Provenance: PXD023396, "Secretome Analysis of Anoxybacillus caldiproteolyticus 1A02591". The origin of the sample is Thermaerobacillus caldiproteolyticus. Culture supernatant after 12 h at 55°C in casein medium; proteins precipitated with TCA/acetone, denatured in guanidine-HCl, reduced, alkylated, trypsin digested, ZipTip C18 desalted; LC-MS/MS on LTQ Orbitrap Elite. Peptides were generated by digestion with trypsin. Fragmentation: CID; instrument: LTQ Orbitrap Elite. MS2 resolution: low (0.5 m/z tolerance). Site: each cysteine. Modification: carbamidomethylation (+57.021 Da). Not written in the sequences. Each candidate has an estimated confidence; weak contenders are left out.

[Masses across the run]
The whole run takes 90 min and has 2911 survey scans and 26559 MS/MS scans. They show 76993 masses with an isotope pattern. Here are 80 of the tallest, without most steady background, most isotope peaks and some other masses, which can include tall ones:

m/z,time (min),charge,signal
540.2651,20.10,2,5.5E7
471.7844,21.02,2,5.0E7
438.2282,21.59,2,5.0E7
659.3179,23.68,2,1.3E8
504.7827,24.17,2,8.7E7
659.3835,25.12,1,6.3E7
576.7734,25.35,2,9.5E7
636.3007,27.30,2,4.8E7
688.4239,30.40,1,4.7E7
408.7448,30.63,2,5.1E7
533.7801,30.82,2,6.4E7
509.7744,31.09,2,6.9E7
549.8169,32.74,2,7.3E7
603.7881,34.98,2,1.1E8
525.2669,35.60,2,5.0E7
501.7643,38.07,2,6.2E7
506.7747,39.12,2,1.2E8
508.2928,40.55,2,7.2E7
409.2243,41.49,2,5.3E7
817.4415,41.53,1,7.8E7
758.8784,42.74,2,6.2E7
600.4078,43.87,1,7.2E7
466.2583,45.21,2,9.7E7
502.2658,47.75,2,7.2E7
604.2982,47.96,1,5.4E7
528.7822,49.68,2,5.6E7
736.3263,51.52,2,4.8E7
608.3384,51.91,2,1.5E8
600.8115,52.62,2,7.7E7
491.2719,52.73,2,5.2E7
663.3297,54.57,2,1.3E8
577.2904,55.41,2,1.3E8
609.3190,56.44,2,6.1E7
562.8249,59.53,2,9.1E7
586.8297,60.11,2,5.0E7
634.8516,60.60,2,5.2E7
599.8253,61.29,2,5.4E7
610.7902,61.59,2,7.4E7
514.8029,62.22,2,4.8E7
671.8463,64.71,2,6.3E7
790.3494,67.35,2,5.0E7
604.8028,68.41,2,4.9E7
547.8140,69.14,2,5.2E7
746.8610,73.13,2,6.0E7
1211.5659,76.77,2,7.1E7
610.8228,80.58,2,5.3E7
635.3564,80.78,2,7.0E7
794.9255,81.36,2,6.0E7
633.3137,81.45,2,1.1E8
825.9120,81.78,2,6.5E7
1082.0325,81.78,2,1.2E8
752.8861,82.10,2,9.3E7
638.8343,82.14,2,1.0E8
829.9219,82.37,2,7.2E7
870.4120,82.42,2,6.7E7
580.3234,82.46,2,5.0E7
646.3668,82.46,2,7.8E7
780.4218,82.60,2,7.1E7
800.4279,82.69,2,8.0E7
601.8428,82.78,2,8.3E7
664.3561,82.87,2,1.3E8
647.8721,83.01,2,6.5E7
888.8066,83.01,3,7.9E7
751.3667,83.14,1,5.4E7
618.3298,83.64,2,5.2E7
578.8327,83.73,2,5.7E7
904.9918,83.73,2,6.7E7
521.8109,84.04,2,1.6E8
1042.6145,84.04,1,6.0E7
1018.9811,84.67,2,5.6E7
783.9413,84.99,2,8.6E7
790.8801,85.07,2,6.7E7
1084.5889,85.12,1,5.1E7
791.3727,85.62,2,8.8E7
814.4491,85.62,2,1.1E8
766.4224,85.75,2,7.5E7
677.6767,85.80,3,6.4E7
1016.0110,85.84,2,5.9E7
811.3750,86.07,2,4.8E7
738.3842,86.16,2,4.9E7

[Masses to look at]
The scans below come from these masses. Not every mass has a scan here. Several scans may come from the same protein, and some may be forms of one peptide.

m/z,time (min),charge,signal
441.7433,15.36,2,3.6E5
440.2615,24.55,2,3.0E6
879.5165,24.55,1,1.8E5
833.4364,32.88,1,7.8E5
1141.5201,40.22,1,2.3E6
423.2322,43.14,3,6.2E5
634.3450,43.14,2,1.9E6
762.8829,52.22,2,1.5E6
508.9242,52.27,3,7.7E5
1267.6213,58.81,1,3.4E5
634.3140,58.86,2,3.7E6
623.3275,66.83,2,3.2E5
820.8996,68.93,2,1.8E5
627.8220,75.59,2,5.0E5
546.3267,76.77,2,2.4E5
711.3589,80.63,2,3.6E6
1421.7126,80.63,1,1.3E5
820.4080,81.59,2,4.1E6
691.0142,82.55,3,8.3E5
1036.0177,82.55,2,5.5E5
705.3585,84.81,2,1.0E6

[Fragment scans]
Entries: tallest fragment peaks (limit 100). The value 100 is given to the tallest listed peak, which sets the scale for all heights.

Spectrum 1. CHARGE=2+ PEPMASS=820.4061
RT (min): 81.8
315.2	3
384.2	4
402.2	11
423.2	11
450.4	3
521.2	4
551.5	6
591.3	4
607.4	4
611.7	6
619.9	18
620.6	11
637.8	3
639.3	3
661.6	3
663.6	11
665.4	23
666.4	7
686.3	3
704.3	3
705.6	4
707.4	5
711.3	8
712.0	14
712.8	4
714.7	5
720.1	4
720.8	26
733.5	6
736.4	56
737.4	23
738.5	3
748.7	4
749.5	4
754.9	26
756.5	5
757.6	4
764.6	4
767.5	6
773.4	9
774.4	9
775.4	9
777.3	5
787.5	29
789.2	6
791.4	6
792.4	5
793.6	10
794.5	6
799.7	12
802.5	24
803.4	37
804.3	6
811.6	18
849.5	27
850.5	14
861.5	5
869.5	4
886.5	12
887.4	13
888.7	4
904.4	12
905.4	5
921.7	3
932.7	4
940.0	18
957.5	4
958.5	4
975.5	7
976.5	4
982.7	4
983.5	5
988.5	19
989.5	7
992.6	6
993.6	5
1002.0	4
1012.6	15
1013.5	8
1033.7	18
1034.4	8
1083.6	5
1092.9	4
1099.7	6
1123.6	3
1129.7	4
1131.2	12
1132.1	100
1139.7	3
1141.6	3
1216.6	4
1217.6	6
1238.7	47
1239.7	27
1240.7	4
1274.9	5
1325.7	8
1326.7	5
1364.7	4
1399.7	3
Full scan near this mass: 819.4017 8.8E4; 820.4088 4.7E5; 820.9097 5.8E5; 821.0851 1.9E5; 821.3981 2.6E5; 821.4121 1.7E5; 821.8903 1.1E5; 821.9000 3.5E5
Top hit: SLNSPEYIANQFTR
Confidence: 0.99
Also possible: none
Peak labels: 315.2 is b3, 384.2 is b4-H2O, 402.2 is b4, 423.2 is y3, 551.5 is y4, 619.9 is y10++, 663.6 is y11++, 665.4 is y5, 666.4 is y5 iso1, 736.4 is y6, 737.4 is y6 iso1, 773.4 is b7-H2O, 774.4 is b7-NH3, 791.4 is b7, 811.6 is precursor-H2O++, 849.5 is y7, 850.5 is y7 iso1, 886.5 is b8-H2O, 887.4 is b8-NH3, 904.4 is b8, 905.4 is b8 iso1, 957.5 is b9-H2O, 975.5 is b9, 976.5 is b9 iso1, 1012.6 is y8, 1013.5 is y8 iso1, 1123.6 is y9-H2O, 1141.6 is y9, 1217.6 is b11, 1238.7 is y10, 1239.7 is y10 iso1, 1325.7 is y11, 1326.7 is y11 iso1, 1364.7 is b12

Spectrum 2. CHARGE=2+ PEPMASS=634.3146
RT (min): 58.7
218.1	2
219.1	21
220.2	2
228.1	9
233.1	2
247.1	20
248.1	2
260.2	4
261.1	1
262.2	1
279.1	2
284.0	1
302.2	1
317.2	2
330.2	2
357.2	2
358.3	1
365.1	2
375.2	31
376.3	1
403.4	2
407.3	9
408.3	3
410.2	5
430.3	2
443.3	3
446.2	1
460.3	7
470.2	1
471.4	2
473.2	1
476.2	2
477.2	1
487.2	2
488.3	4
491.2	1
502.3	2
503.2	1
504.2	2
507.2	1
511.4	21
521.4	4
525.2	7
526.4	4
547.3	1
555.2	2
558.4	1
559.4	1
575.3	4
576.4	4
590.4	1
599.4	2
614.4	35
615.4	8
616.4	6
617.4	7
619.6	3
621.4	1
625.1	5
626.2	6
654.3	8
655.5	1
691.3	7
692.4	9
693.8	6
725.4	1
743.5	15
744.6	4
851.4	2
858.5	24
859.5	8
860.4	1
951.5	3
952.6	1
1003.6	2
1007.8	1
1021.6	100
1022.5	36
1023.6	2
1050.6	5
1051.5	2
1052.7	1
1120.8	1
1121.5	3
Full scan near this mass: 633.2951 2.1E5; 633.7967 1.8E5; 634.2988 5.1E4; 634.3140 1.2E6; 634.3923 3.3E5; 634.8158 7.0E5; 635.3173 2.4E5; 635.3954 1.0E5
Top hit: FVYDEPAEVAK
Confidence: 0.99
Also possible: none
Peak labels: 219.1 is a2, 247.1 is b2, 410.2 is b3, 511.4 is y9++, 525.2 is b4, 614.4 is y6, 615.4 is y6 iso1, 654.3 is b5, 655.5 is b5 iso1, 743.5 is y7, 744.6 is y7 iso1, 858.5 is y8, 859.5 is y8 iso1, 951.5 is b8, 952.6 is b8 iso1, 1021.6 is y9, 1022.5 is y9 iso1, 1050.6 is b9, 1051.5 is b9 iso1, 1121.5 is b10

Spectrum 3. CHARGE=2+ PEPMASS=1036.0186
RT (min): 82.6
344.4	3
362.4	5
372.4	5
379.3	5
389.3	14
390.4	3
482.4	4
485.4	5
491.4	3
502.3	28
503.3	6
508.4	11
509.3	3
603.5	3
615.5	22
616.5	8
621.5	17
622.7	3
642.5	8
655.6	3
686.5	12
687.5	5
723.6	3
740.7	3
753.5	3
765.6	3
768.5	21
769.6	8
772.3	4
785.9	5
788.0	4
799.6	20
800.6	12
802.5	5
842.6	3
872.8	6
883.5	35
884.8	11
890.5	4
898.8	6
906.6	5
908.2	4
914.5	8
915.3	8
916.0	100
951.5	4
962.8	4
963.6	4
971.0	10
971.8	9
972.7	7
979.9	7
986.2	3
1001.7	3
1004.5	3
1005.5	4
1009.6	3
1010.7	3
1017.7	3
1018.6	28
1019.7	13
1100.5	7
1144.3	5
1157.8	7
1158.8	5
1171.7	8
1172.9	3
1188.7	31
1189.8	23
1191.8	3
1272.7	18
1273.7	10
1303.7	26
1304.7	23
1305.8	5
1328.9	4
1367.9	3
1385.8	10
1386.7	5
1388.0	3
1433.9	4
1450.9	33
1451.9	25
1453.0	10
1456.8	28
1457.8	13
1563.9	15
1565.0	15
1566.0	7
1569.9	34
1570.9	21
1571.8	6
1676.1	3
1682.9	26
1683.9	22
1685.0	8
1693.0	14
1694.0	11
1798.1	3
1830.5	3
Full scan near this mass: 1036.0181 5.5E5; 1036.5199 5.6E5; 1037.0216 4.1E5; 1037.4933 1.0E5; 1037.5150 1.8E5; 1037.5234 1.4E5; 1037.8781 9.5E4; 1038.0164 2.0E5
Top hit: IQHELFDCGGDLAIINQK
Confidence: 0.99
Also possible: none
Peak labels: 362.4 is b3-NH3, 372.4 is y3-NH3, 379.3 is b3, 389.3 is y3, 390.4 is y3 iso1, 485.4 is y4-NH3, 491.4 is b4-NH3, 502.3 is y4, 503.3 is y4 iso1, 508.4 is b4, 509.3 is b4 iso1, 603.5 is b5-H2O, 615.5 is y5, 616.5 is y5 iso1, 621.5 is b5, 622.7 is b5 iso1, 686.5 is y6, 687.5 is y6 iso1, 740.7 is a6, 768.5 is b6, 769.6 is b6 iso1, 799.6 is y7, 800.6 is y7 iso1, 883.5 is b7, 914.5 is y8, 1100.5 is b9, 1157.8 is b10, 1158.8 is b10 iso1, 1171.7 is y11-NH3, 1172.9 is y11-NH3 iso1, 1188.7 is y11, 1189.8 is y11 iso1, 1272.7 is b11, 1273.7 is b11 iso1, 1303.7 is y12, 1304.7 is y12 iso1, 1385.8 is b12, 1386.7 is b12 iso1, 1450.9 is y13, 1451.9 is y13 iso1, 1456.8 is b13, 1457.8 is b13 iso1, 1563.9 is y14, 1565.0 is y14 iso1, 1569.9 is b14, 1570.9 is b14 iso1, 1682.9 is b15, 1683.9 is b15 iso1, 1693.0 is y15, 1694.0 is y15 iso1

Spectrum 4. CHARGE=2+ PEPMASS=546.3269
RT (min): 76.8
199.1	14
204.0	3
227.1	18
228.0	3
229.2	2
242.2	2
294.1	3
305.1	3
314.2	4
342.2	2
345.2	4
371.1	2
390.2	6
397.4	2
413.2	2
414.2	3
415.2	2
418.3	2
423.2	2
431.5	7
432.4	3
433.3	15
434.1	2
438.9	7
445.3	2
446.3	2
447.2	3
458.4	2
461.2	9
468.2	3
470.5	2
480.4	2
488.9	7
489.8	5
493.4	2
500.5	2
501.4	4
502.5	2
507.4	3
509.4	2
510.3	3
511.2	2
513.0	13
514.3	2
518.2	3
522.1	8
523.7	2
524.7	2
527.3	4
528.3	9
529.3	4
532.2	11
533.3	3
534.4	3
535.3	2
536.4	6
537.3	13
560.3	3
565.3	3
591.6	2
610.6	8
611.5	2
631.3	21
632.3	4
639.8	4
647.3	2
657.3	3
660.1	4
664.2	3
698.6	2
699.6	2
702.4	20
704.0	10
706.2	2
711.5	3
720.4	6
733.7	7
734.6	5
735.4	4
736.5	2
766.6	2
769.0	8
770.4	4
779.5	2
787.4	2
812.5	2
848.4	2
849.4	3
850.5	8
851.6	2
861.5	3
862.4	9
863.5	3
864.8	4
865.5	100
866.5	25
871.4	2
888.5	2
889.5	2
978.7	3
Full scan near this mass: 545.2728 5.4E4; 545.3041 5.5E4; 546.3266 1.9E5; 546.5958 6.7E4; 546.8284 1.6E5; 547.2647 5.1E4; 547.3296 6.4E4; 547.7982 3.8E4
Top hit: ILYAVNLTGK
Confidence: 0.99
Also possible: none
Peak labels: 199.1 is a2, 204.0 is y2, 227.1 is b2, 305.1 is y3, 390.2 is b3, 418.3 is y4, 433.3 is a4 or y8++, 461.2 is b4, 532.2 is y5, 533.3 is y5 iso1, 537.3 is precursor-H2O++, 560.3 is b5, 631.3 is y6, 632.3 is y6 iso1, 702.4 is y7, 770.4 is b7-NH3, 787.4 is b7, 865.5 is y8, 866.5 is y8 iso1, 871.4 is b8-NH3, 888.5 is b8

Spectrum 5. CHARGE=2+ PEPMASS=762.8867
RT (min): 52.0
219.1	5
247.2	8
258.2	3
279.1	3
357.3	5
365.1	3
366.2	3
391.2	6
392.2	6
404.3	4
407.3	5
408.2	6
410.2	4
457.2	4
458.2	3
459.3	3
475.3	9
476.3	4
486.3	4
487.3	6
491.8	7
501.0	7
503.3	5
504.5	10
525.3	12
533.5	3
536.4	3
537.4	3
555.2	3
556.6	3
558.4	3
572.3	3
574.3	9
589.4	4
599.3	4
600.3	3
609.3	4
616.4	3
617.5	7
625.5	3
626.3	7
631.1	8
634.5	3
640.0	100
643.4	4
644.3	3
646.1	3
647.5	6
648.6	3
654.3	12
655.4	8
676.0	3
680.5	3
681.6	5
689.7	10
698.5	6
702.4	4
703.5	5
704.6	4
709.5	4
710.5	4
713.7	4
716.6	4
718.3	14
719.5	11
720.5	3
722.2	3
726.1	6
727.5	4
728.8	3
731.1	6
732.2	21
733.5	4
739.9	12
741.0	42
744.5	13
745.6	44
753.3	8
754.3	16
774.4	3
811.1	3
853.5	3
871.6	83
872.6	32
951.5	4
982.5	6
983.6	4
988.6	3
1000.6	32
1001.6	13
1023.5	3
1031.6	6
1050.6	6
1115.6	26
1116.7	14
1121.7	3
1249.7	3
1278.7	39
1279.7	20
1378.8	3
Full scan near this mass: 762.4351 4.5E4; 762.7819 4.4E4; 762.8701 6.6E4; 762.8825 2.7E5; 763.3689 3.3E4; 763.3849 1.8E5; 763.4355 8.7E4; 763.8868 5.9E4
Compared with scan 2, the neutral mass is about 257.14 Da heavier. Shared peaks include scan 2's b2, b4, b5, b8, b9 and b10. Moved by the same mass, divided by the ion's charge: that scan's y6 to 871.6 (y8 here), y7 to 1000.6 (y9 here), y8 to 1115.6 (y10 here), y9 to 1278.7 (y11 here), y9++ to 640.0 (y11++ here).
Top hit: FVYDEPAEVAKEK
Confidence: 0.99
Also possible: none
Peak labels: 247.2 is b2, 258.2 is y2-H2O, 392.2 is b3-H2O, 404.3 is y3, 475.3 is y4, 525.3 is b4, 574.3 is y5, 626.3 is a5, 640.0 is y11++, 654.3 is b5, 689.7 is y12++, 703.5 is y6, 733.5 is b6-H2O, 774.4 is y7, 853.5 is y8-H2O, 871.6 is y8, 872.6 is y8 iso1, 951.5 is b8, 982.5 is y9-H2O, 1000.6 is y9, 1001.6 is y9 iso1, 1050.6 is b9, 1115.6 is y10, 1116.7 is y10 iso1, 1121.7 is b10, 1249.7 is b11, 1278.7 is y11, 1279.7 is y11 iso1, 1378.8 is b12

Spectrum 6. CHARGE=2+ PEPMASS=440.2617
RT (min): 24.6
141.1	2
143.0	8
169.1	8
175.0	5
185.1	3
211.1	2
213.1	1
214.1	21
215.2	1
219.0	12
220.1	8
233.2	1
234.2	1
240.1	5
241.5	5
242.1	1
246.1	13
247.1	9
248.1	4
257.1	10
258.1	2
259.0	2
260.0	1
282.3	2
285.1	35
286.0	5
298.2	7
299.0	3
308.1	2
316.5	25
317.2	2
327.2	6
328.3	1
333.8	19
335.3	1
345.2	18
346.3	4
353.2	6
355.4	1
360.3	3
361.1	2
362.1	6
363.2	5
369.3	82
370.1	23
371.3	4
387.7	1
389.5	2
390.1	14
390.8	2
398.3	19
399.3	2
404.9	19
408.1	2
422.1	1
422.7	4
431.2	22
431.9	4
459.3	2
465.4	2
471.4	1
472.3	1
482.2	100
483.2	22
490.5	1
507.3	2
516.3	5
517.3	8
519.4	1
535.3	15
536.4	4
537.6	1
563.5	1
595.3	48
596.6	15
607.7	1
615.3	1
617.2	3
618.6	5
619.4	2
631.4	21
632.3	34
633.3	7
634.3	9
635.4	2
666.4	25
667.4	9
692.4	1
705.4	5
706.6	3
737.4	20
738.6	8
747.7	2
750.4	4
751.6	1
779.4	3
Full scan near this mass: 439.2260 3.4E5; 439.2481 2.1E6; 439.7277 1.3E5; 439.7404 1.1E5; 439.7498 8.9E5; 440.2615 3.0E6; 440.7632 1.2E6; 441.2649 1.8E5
Top hit: AAAAIHVAR
Confidence: 0.99
Also possible: none
Peak labels: 143.0 is b2, 175.0 is y1, 214.1 is b3, 246.1 is y2, 257.1 is a4, 285.1 is b4, 298.2 is y5++, 327.2 is y3-H2O, 333.8 is y6++, 345.2 is y3, 369.3 is y7++, 398.3 is b5, 399.3 is b5 iso1, 404.9 is y8++, 431.2 is precursor-H2O++, 482.2 is y4, 483.2 is y4 iso1, 517.3 is b6-H2O, 535.3 is b6, 536.4 is b6 iso1, 595.3 is y5, 634.3 is b7, 635.4 is b7 iso1, 666.4 is y6, 667.4 is y6 iso1, 705.4 is b8, 706.6 is b8 iso1, 737.4 is y7, 738.6 is y7 iso1

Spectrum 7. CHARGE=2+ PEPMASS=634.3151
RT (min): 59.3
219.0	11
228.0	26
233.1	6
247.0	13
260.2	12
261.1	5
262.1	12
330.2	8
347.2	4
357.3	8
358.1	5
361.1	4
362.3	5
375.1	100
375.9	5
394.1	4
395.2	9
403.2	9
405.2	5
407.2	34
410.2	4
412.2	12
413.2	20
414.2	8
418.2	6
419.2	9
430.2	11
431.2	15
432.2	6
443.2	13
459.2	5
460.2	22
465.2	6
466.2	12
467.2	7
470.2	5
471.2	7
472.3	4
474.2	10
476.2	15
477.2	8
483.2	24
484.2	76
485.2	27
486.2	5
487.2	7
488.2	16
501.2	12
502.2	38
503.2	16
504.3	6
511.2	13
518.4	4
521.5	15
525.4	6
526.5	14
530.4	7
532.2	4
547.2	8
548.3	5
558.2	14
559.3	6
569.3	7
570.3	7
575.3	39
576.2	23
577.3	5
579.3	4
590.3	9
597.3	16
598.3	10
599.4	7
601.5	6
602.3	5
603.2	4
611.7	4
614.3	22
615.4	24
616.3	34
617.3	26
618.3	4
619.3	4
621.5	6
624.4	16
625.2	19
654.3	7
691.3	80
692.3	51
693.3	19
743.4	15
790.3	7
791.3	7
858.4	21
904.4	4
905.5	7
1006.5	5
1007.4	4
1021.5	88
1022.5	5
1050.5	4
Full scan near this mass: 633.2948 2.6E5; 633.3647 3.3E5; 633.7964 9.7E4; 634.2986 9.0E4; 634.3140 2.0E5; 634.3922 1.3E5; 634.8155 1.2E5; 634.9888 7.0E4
The same precursor as scan 2. The peaks in common include that scan's b4, b5, b9, y6, y7, y8, y9 and y9++.
Top hit: FVYDEPAEVAK
Confidence: 0.90
Also possible: none
Peak labels: 219.0 is a2, 247.0 is b2, 410.2 is b3, 511.2 is y9++, 525.4 is b4, 597.3 is y6-NH3, 614.3 is y6, 625.2 is precursor-H2O++, 654.3 is b5, 743.4 is y7, 858.4 is y8, 1021.5 is y9, 1050.5 is b9

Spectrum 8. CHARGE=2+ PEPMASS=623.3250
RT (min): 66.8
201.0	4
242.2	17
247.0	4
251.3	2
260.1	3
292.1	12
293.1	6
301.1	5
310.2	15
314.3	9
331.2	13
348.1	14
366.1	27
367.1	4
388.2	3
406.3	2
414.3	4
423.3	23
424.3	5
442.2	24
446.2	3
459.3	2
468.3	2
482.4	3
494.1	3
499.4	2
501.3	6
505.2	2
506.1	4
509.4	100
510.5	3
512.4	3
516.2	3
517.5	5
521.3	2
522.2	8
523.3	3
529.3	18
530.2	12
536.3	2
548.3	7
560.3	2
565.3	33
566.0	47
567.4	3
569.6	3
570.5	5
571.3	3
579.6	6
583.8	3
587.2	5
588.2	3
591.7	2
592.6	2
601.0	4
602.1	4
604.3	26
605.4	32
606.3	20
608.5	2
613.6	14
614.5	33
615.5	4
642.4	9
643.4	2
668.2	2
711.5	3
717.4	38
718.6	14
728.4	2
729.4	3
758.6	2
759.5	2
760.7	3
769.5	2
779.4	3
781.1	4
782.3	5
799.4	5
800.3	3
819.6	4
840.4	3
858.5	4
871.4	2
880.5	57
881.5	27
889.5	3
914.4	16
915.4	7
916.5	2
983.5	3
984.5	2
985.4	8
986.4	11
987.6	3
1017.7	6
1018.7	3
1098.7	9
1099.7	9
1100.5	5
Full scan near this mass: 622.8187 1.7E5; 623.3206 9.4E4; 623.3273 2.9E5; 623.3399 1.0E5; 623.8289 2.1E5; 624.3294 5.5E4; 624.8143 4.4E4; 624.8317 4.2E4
Top hit: DLHYLSEQLK
Confidence: 0.99
Also possible: none
Peak labels: 201.0 is a2, 242.2 is y2-H2O, 260.1 is y2, 348.1 is b3-H2O, 366.1 is b3, 367.1 is b3 iso1, 388.2 is y3, 501.3 is a4, 509.4 is y8++, 529.3 is b4, 566.0 is y9++, 604.3 is y5, 614.5 is precursor-H2O++, 642.4 is b5, 643.4 is b5 iso1, 717.4 is y6, 718.6 is y6 iso1, 729.4 is b6, 840.4 is b7-H2O, 858.5 is b7, 880.5 is y7, 881.5 is y7 iso1, 986.4 is b8

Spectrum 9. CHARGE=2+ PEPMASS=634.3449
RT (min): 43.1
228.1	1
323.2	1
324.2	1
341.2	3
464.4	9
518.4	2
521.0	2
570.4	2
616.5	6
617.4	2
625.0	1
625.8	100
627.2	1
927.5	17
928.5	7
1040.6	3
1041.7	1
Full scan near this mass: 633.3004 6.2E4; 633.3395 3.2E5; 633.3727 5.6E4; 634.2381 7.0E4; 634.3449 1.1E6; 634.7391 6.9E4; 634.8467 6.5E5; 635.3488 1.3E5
Top hit: QVIPMHVQTSK
Confidence: 0.90
Also possible: none
Peak labels: 323.2 is b3-H2O, 341.2 is b3, 464.4 is y8++, 521.0 is y9++, 570.4 is y10++, 625.8 is precursor-H2O++, 927.5 is y8, 928.5 is y8 iso1, 1040.6 is y9, 1041.7 is y9 iso1

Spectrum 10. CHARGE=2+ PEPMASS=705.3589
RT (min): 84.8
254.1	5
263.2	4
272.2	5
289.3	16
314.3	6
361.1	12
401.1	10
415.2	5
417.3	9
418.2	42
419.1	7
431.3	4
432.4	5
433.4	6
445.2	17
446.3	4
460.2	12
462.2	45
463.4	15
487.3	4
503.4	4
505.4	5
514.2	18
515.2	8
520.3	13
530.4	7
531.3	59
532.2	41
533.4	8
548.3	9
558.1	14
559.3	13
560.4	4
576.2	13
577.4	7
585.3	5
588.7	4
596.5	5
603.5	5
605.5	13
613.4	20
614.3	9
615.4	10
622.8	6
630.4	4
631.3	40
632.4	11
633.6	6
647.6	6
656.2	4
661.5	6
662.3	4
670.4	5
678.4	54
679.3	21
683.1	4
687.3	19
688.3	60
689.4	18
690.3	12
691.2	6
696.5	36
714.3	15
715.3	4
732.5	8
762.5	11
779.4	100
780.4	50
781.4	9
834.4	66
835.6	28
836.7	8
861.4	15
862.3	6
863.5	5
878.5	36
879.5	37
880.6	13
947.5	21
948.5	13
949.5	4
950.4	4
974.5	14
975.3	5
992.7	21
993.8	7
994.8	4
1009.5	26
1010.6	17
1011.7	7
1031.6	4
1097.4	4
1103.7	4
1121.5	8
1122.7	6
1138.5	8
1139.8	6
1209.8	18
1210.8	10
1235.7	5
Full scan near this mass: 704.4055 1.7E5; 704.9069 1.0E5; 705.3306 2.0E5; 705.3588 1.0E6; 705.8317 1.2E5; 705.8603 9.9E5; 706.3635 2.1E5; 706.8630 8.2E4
Top hit: VTAEMVTFLENR
Confidence: 0.99
Also possible: none
Peak labels: 272.2 is b3, 289.3 is y2, 401.1 is b4, 418.2 is y3, 419.1 is y3 iso1, 505.4 is y8++, 514.2 is b5-H2O or y4-NH3, 531.3 is y4, 605.5 is y10++, 613.4 is b6-H2O, 614.3 is b6-H2O iso1, 631.3 is b6, 632.4 is b6 iso1, 678.4 is y5, 679.3 is y5 iso1, 696.5 is precursor-H2O++, 714.3 is b7-H2O, 715.3 is b7-H2O iso1, 732.5 is b7, 779.4 is y6, 780.4 is y6 iso1, 861.4 is b8-H2O or y7-NH3, 878.5 is y7, 879.5 is b8, 880.6 is b8 iso1, 974.5 is b9-H2O, 975.3 is b9-H2O iso1, 1009.5 is y8, 1010.6 is y8 iso1, 1121.5 is b10, 1122.7 is b10 iso1, 1138.5 is y9, 1235.7 is b11

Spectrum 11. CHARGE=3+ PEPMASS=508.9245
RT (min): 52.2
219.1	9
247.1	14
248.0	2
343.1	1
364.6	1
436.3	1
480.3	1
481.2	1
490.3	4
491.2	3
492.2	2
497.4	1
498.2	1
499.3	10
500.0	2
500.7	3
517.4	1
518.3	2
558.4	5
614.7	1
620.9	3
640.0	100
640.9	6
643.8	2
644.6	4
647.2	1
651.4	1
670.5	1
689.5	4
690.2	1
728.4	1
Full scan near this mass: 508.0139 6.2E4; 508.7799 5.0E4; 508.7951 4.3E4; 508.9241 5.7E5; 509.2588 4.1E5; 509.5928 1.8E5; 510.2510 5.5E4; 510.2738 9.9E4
The same neutral mass as scan 5, at another charge and at about the same time. The peaks in common include that scan's b2, y11++ and y12++.
Top hit: FVYDEPAEVAKEK
Confidence: 0.90
Also possible: none
Peak labels: 219.1 is a2, 247.1 is b2, 500.7 is y9++, 558.4 is y10++, 640.0 is y11++, 689.5 is y12++

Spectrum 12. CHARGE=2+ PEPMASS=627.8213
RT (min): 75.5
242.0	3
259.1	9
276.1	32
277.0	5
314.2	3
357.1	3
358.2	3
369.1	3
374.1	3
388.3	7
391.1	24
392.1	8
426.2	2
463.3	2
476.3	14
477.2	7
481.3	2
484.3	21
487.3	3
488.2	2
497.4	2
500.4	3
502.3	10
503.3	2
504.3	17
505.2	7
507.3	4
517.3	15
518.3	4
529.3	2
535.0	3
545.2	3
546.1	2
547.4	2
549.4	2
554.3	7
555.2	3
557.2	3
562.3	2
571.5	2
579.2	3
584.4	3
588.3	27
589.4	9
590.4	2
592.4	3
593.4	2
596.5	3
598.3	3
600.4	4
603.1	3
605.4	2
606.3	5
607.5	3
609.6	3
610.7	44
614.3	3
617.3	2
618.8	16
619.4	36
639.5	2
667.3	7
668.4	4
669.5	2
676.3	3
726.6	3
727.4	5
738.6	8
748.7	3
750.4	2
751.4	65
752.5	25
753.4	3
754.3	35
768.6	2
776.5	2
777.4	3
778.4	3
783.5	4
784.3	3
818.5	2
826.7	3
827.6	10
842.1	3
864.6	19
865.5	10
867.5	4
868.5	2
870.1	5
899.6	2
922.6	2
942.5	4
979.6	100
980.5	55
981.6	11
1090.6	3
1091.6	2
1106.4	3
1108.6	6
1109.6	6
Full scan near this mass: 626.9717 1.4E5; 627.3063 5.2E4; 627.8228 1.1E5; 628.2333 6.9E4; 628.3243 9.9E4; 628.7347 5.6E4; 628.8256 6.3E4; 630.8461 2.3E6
Top hit: FQDIYAELQK
Confidence: 0.99
Also possible: none
Peak labels: 259.1 is b2-NH3, 276.1 is b2, 374.1 is b3-NH3, 388.3 is y3, 391.1 is b3, 392.1 is b3 iso1, 476.3 is a4, 487.3 is b4-NH3, 504.3 is b4, 505.2 is b4 iso1, 517.3 is y4, 518.3 is y4 iso1, 588.3 is y5, 589.4 is y5 iso1, 618.8 is precursor-H2O++, 667.3 is b5, 668.4 is b5 iso1, 751.4 is y6, 752.5 is y6 iso1, 864.6 is y7, 865.5 is y7 iso1, 867.5 is b7, 868.5 is b7 iso1, 979.6 is y8, 1108.6 is b9, 1109.6 is b9 iso1

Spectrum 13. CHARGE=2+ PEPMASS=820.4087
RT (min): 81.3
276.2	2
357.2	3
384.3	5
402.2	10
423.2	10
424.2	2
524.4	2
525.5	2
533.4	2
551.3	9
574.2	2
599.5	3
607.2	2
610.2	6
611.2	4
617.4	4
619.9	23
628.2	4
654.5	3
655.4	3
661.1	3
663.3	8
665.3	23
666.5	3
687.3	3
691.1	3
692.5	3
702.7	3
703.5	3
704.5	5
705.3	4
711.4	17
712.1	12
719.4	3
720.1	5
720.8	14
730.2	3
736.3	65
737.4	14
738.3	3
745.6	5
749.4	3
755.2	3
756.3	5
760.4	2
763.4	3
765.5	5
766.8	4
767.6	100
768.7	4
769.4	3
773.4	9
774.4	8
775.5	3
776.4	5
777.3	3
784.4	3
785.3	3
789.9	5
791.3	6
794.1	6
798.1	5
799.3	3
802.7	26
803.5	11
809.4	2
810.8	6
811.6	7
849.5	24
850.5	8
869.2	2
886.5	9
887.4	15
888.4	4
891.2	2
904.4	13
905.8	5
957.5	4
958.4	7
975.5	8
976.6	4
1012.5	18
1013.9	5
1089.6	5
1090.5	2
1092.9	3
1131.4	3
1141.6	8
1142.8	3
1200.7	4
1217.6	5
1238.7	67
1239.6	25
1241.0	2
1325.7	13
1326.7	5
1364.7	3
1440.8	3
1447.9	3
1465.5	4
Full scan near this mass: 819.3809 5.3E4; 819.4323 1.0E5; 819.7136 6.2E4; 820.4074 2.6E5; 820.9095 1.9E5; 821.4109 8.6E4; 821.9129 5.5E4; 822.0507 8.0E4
Same precursor as scan 1. The peaks in common include scan 1's y6, y7, y8, y9, y10, y10++, y11 and y11++.
Top hit: SLNSPEYIANQFTR
Confidence: 0.99
Also possible: none
Peak labels: 276.2 is y2, 402.2 is b4, 423.2 is y3, 424.2 is y3 iso1, 533.4 is y4-H2O, 551.3 is y4, 610.2 is b6-H2O, 619.9 is y10++, 663.3 is y11++, 665.3 is y5, 666.5 is y5 iso1, 711.4 is y12-H2O++, 719.4 is y6-NH3, 720.8 is y12++, 736.3 is y6, 737.4 is y6 iso1, 763.4 is a7, 773.4 is b7-H2O, 791.3 is b7, 849.5 is y7, 850.5 is y7 iso1, 886.5 is b8-H2O, 887.4 is b8-NH3, 888.4 is b8-NH3 iso1, 904.4 is b8, 957.5 is b9-H2O, 958.4 is b9-NH3, 975.5 is b9, 976.6 is b9 iso1, 1012.5 is y8, 1089.6 is b10, 1090.5 is b10 iso1, 1141.6 is y9, 1217.6 is b11, 1238.7 is y10, 1239.6 is y10 iso1, 1325.7 is y11, 1326.7 is y11 iso1, 1364.7 is b12

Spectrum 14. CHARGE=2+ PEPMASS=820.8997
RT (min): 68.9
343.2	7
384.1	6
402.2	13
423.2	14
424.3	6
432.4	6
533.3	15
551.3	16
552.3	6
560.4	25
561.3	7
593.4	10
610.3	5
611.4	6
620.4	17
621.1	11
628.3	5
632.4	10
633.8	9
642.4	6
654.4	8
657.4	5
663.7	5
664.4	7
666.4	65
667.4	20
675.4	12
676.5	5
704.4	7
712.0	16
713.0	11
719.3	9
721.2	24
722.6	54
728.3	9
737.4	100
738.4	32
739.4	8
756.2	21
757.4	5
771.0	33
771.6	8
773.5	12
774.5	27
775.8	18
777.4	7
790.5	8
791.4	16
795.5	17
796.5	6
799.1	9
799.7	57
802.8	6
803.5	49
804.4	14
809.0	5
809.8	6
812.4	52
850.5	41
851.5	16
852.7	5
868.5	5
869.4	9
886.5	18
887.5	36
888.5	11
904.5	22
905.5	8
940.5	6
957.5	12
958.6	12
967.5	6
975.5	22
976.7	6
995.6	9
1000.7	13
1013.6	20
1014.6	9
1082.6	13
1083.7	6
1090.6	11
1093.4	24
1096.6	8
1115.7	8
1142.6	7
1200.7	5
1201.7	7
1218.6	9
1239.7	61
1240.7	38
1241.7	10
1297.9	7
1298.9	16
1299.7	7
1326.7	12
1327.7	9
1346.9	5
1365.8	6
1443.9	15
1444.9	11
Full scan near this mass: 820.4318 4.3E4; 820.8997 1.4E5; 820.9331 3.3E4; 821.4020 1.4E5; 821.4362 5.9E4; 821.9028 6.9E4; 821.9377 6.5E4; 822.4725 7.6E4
Relative to scan 13, this peptide measures about 0.98 Da heavier. Recurring here: that scan's b4, b7, b8, b9, y3, y4, y10++ and y12++.
Top hit: SLNSPEYIAN[+0.9840]QFTR
Confidence: 0.95
Also possible: none
Peak labels: 384.1 is b4-H2O, 402.2 is b4, 423.2 is y3, 533.3 is y4-H2O, 551.3 is y4, 552.3 is y4 iso1, 610.3 is b6-H2O, 620.4 is y10++, 628.3 is b6, 666.4 is y5, 667.4 is y5 iso1, 721.2 is y12++, 737.4 is y6, 738.4 is y6 iso1, 773.5 is b7-H2O, 774.5 is b7-NH3, 777.4 is y13++, 791.4 is b7, 812.4 is precursor-H2O++, 850.5 is y7, 851.5 is y7 iso1, 886.5 is b8-H2O, 904.5 is b8, 905.5 is b8 iso1, 957.5 is b9-H2O, 975.5 is b9, 976.7 is b9 iso1, 1013.6 is y8, 1014.6 is y8 iso1, 1090.6 is b10, 1142.6 is y9, 1200.7 is b11-H2O, 1201.7 is b11-NH3, 1218.6 is b11, 1239.7 is y10, 1240.7 is y10 iso1, 1326.7 is y11, 1327.7 is y11 iso1, 1365.8 is b12

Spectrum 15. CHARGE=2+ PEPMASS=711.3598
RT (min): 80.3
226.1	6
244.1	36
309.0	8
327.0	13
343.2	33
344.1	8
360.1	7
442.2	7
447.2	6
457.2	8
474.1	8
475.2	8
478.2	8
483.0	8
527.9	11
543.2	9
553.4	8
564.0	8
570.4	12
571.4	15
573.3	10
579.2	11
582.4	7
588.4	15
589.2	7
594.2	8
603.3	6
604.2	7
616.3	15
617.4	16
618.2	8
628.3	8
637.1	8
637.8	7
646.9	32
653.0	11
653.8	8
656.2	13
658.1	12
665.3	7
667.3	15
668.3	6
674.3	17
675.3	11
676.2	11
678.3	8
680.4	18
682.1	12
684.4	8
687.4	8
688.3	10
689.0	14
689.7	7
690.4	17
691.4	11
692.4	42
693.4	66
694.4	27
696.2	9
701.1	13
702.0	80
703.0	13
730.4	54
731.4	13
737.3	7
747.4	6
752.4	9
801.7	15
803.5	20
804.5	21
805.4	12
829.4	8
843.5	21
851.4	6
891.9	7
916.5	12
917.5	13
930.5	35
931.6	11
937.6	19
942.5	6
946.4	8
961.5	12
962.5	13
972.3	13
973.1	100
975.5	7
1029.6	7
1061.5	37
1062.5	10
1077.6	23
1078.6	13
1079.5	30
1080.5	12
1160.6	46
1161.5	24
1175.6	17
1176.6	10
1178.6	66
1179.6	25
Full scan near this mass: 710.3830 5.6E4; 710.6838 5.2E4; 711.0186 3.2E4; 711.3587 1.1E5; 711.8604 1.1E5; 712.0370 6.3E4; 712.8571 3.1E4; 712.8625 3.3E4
Top hit: ESQFSICQVVPK
Confidence: 0.99
Also possible: none
Peak labels: 226.1 is y2-H2O, 244.1 is y2, 343.2 is y3, 474.1 is b4-H2O, 553.4 is y5-NH3, 570.4 is y5, 579.2 is b5, 603.3 is y10++, 646.9 is y11++, 674.3 is b6-H2O, 692.4 is b6, 702.0 is precursor-H2O++, 730.4 is y6, 731.4 is y6 iso1, 843.5 is y7, 930.5 is y8, 931.6 is y8 iso1, 962.5 is b8-H2O, 1061.5 is b9-H2O, 1077.6 is y9, 1078.6 is y9 iso1, 1079.5 is b9, 1080.5 is b9 iso1, 1160.6 is b10-H2O, 1178.6 is b10, 1179.6 is b10 iso1

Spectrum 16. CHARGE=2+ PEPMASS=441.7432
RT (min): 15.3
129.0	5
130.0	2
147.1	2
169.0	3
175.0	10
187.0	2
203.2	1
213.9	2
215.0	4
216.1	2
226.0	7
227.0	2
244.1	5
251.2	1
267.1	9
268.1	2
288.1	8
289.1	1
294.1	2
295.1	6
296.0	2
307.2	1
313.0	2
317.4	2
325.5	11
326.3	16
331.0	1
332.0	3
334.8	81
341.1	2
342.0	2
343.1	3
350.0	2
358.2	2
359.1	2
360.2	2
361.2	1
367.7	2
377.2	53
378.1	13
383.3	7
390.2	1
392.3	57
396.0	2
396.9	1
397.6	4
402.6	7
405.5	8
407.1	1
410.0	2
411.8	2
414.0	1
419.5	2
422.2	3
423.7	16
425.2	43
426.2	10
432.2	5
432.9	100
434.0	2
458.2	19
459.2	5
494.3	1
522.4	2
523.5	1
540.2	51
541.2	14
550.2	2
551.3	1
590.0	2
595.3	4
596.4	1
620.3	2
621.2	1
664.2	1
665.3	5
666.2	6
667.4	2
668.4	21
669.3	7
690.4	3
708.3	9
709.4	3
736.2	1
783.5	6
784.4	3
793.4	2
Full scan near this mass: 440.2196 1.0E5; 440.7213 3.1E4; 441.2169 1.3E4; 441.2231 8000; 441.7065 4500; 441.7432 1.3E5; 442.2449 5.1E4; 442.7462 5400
Top hit: VDKDHLR
Confidence: 0.99
Also possible: none
Peak labels: 175.0 is y1, 187.0 is a2, 215.0 is b2, 288.1 is y2, 334.8 is y5++, 343.1 is b3, 392.3 is y6++, 425.2 is y3, 426.2 is y3 iso1, 432.9 is precursor-H2O++, 458.2 is b4, 459.2 is b4 iso1, 540.2 is y4, 541.2 is y4 iso1, 595.3 is b5, 596.4 is b5 iso1, 668.4 is y5, 669.3 is y5 iso1, 690.4 is b6-H2O, 708.3 is b6, 709.4 is b6 iso1, 783.5 is y6, 784.4 is y6 iso1

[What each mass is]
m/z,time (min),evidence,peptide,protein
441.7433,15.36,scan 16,VDKDHLR,Corrinoid adenosyltransferase (A0A7W0BX67)
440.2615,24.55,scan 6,AAAAIHVAR,Corrinoid adenosyltransferase (A0A7W0BX67)
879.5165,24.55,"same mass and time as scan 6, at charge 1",AAAAIHVAR,Corrinoid adenosyltransferase (A0A7W0BX67)
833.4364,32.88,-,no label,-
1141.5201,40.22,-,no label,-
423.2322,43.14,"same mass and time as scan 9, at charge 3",QVIPMHVQTSK,Putative Zn-dependent peptidase (A0A7V9Z9G8)
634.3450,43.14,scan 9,QVIPMHVQTSK,Putative Zn-dependent peptidase (A0A7V9Z9G8)
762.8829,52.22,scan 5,FVYDEPAEVAKEK,Putative Zn-dependent peptidase (A0A7V9Z9G8)
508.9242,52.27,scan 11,FVYDEPAEVAKEK,Putative Zn-dependent peptidase (A0A7V9Z9G8)
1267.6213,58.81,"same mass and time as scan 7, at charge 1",FVYDEPAEVAK,Putative Zn-dependent peptidase (A0A7V9Z9G8)
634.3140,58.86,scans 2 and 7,FVYDEPAEVAK,Putative Zn-dependent peptidase (A0A7V9Z9G8)
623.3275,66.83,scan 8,DLHYLSEQLK,mtnW
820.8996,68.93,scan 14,SLNSPEYIAN[+0.9840]QFTR,Putative Zn-dependent peptidase (A0A7V9Z9G8)
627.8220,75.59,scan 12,FQDIYAELQK,Corrinoid adenosyltransferase (A0A7W0BX67)
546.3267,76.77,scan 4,ILYAVNLTGK,mtnW
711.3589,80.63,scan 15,ESQFSICQVVPK,Putative Zn-dependent peptidase (A0A7V9Z9G8)
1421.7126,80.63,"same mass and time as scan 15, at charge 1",ESQFSICQVVPK,Putative Zn-dependent peptidase (A0A7V9Z9G8)
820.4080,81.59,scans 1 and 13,SLNSPEYIANQFTR,Putative Zn-dependent peptidase (A0A7V9Z9G8)
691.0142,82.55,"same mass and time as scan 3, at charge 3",IQHELFDCGGDLAIINQK,Corrinoid adenosyltransferase (A0A7W0BX67)
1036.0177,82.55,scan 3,IQHELFDCGGDLAIINQK,Corrinoid adenosyltransferase (A0A7W0BX67)
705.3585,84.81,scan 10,VTAEMVTFLENR,Corrinoid adenosyltransferase (A0A7W0BX67)

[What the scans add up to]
- Scans 1, 2, 5, 7, 9, 11, 13, 14 and 15: 5 peptides of Putative Zn-dependent peptidase (HNR31_003376, A0A7V9Z9G8, Thermaerobacillus caldiproteolyticus). These scans cover residues 235-258, 370-383 and 416-427 of its 430 residues.
- Scans 3, 6, 10, 12 and 16: 5 peptides of Corrinoid adenosyltransferase (HNR31_000017, A0A7W0BX67, Thermaerobacillus caldiproteolyticus). These scans cover residues 20-26, 52-79, 84-95 and 117-125 of its 190 residues.
- Scans 4 and 8: 2 peptides of 2,3-diketo-5-methylthiopentyl-1-phosphate enolase (mtnW, A0A7V9Z580, Thermaerobacillus caldiproteolyticus). These scans cover residues 154-163 and 209-218 of its 414 residues.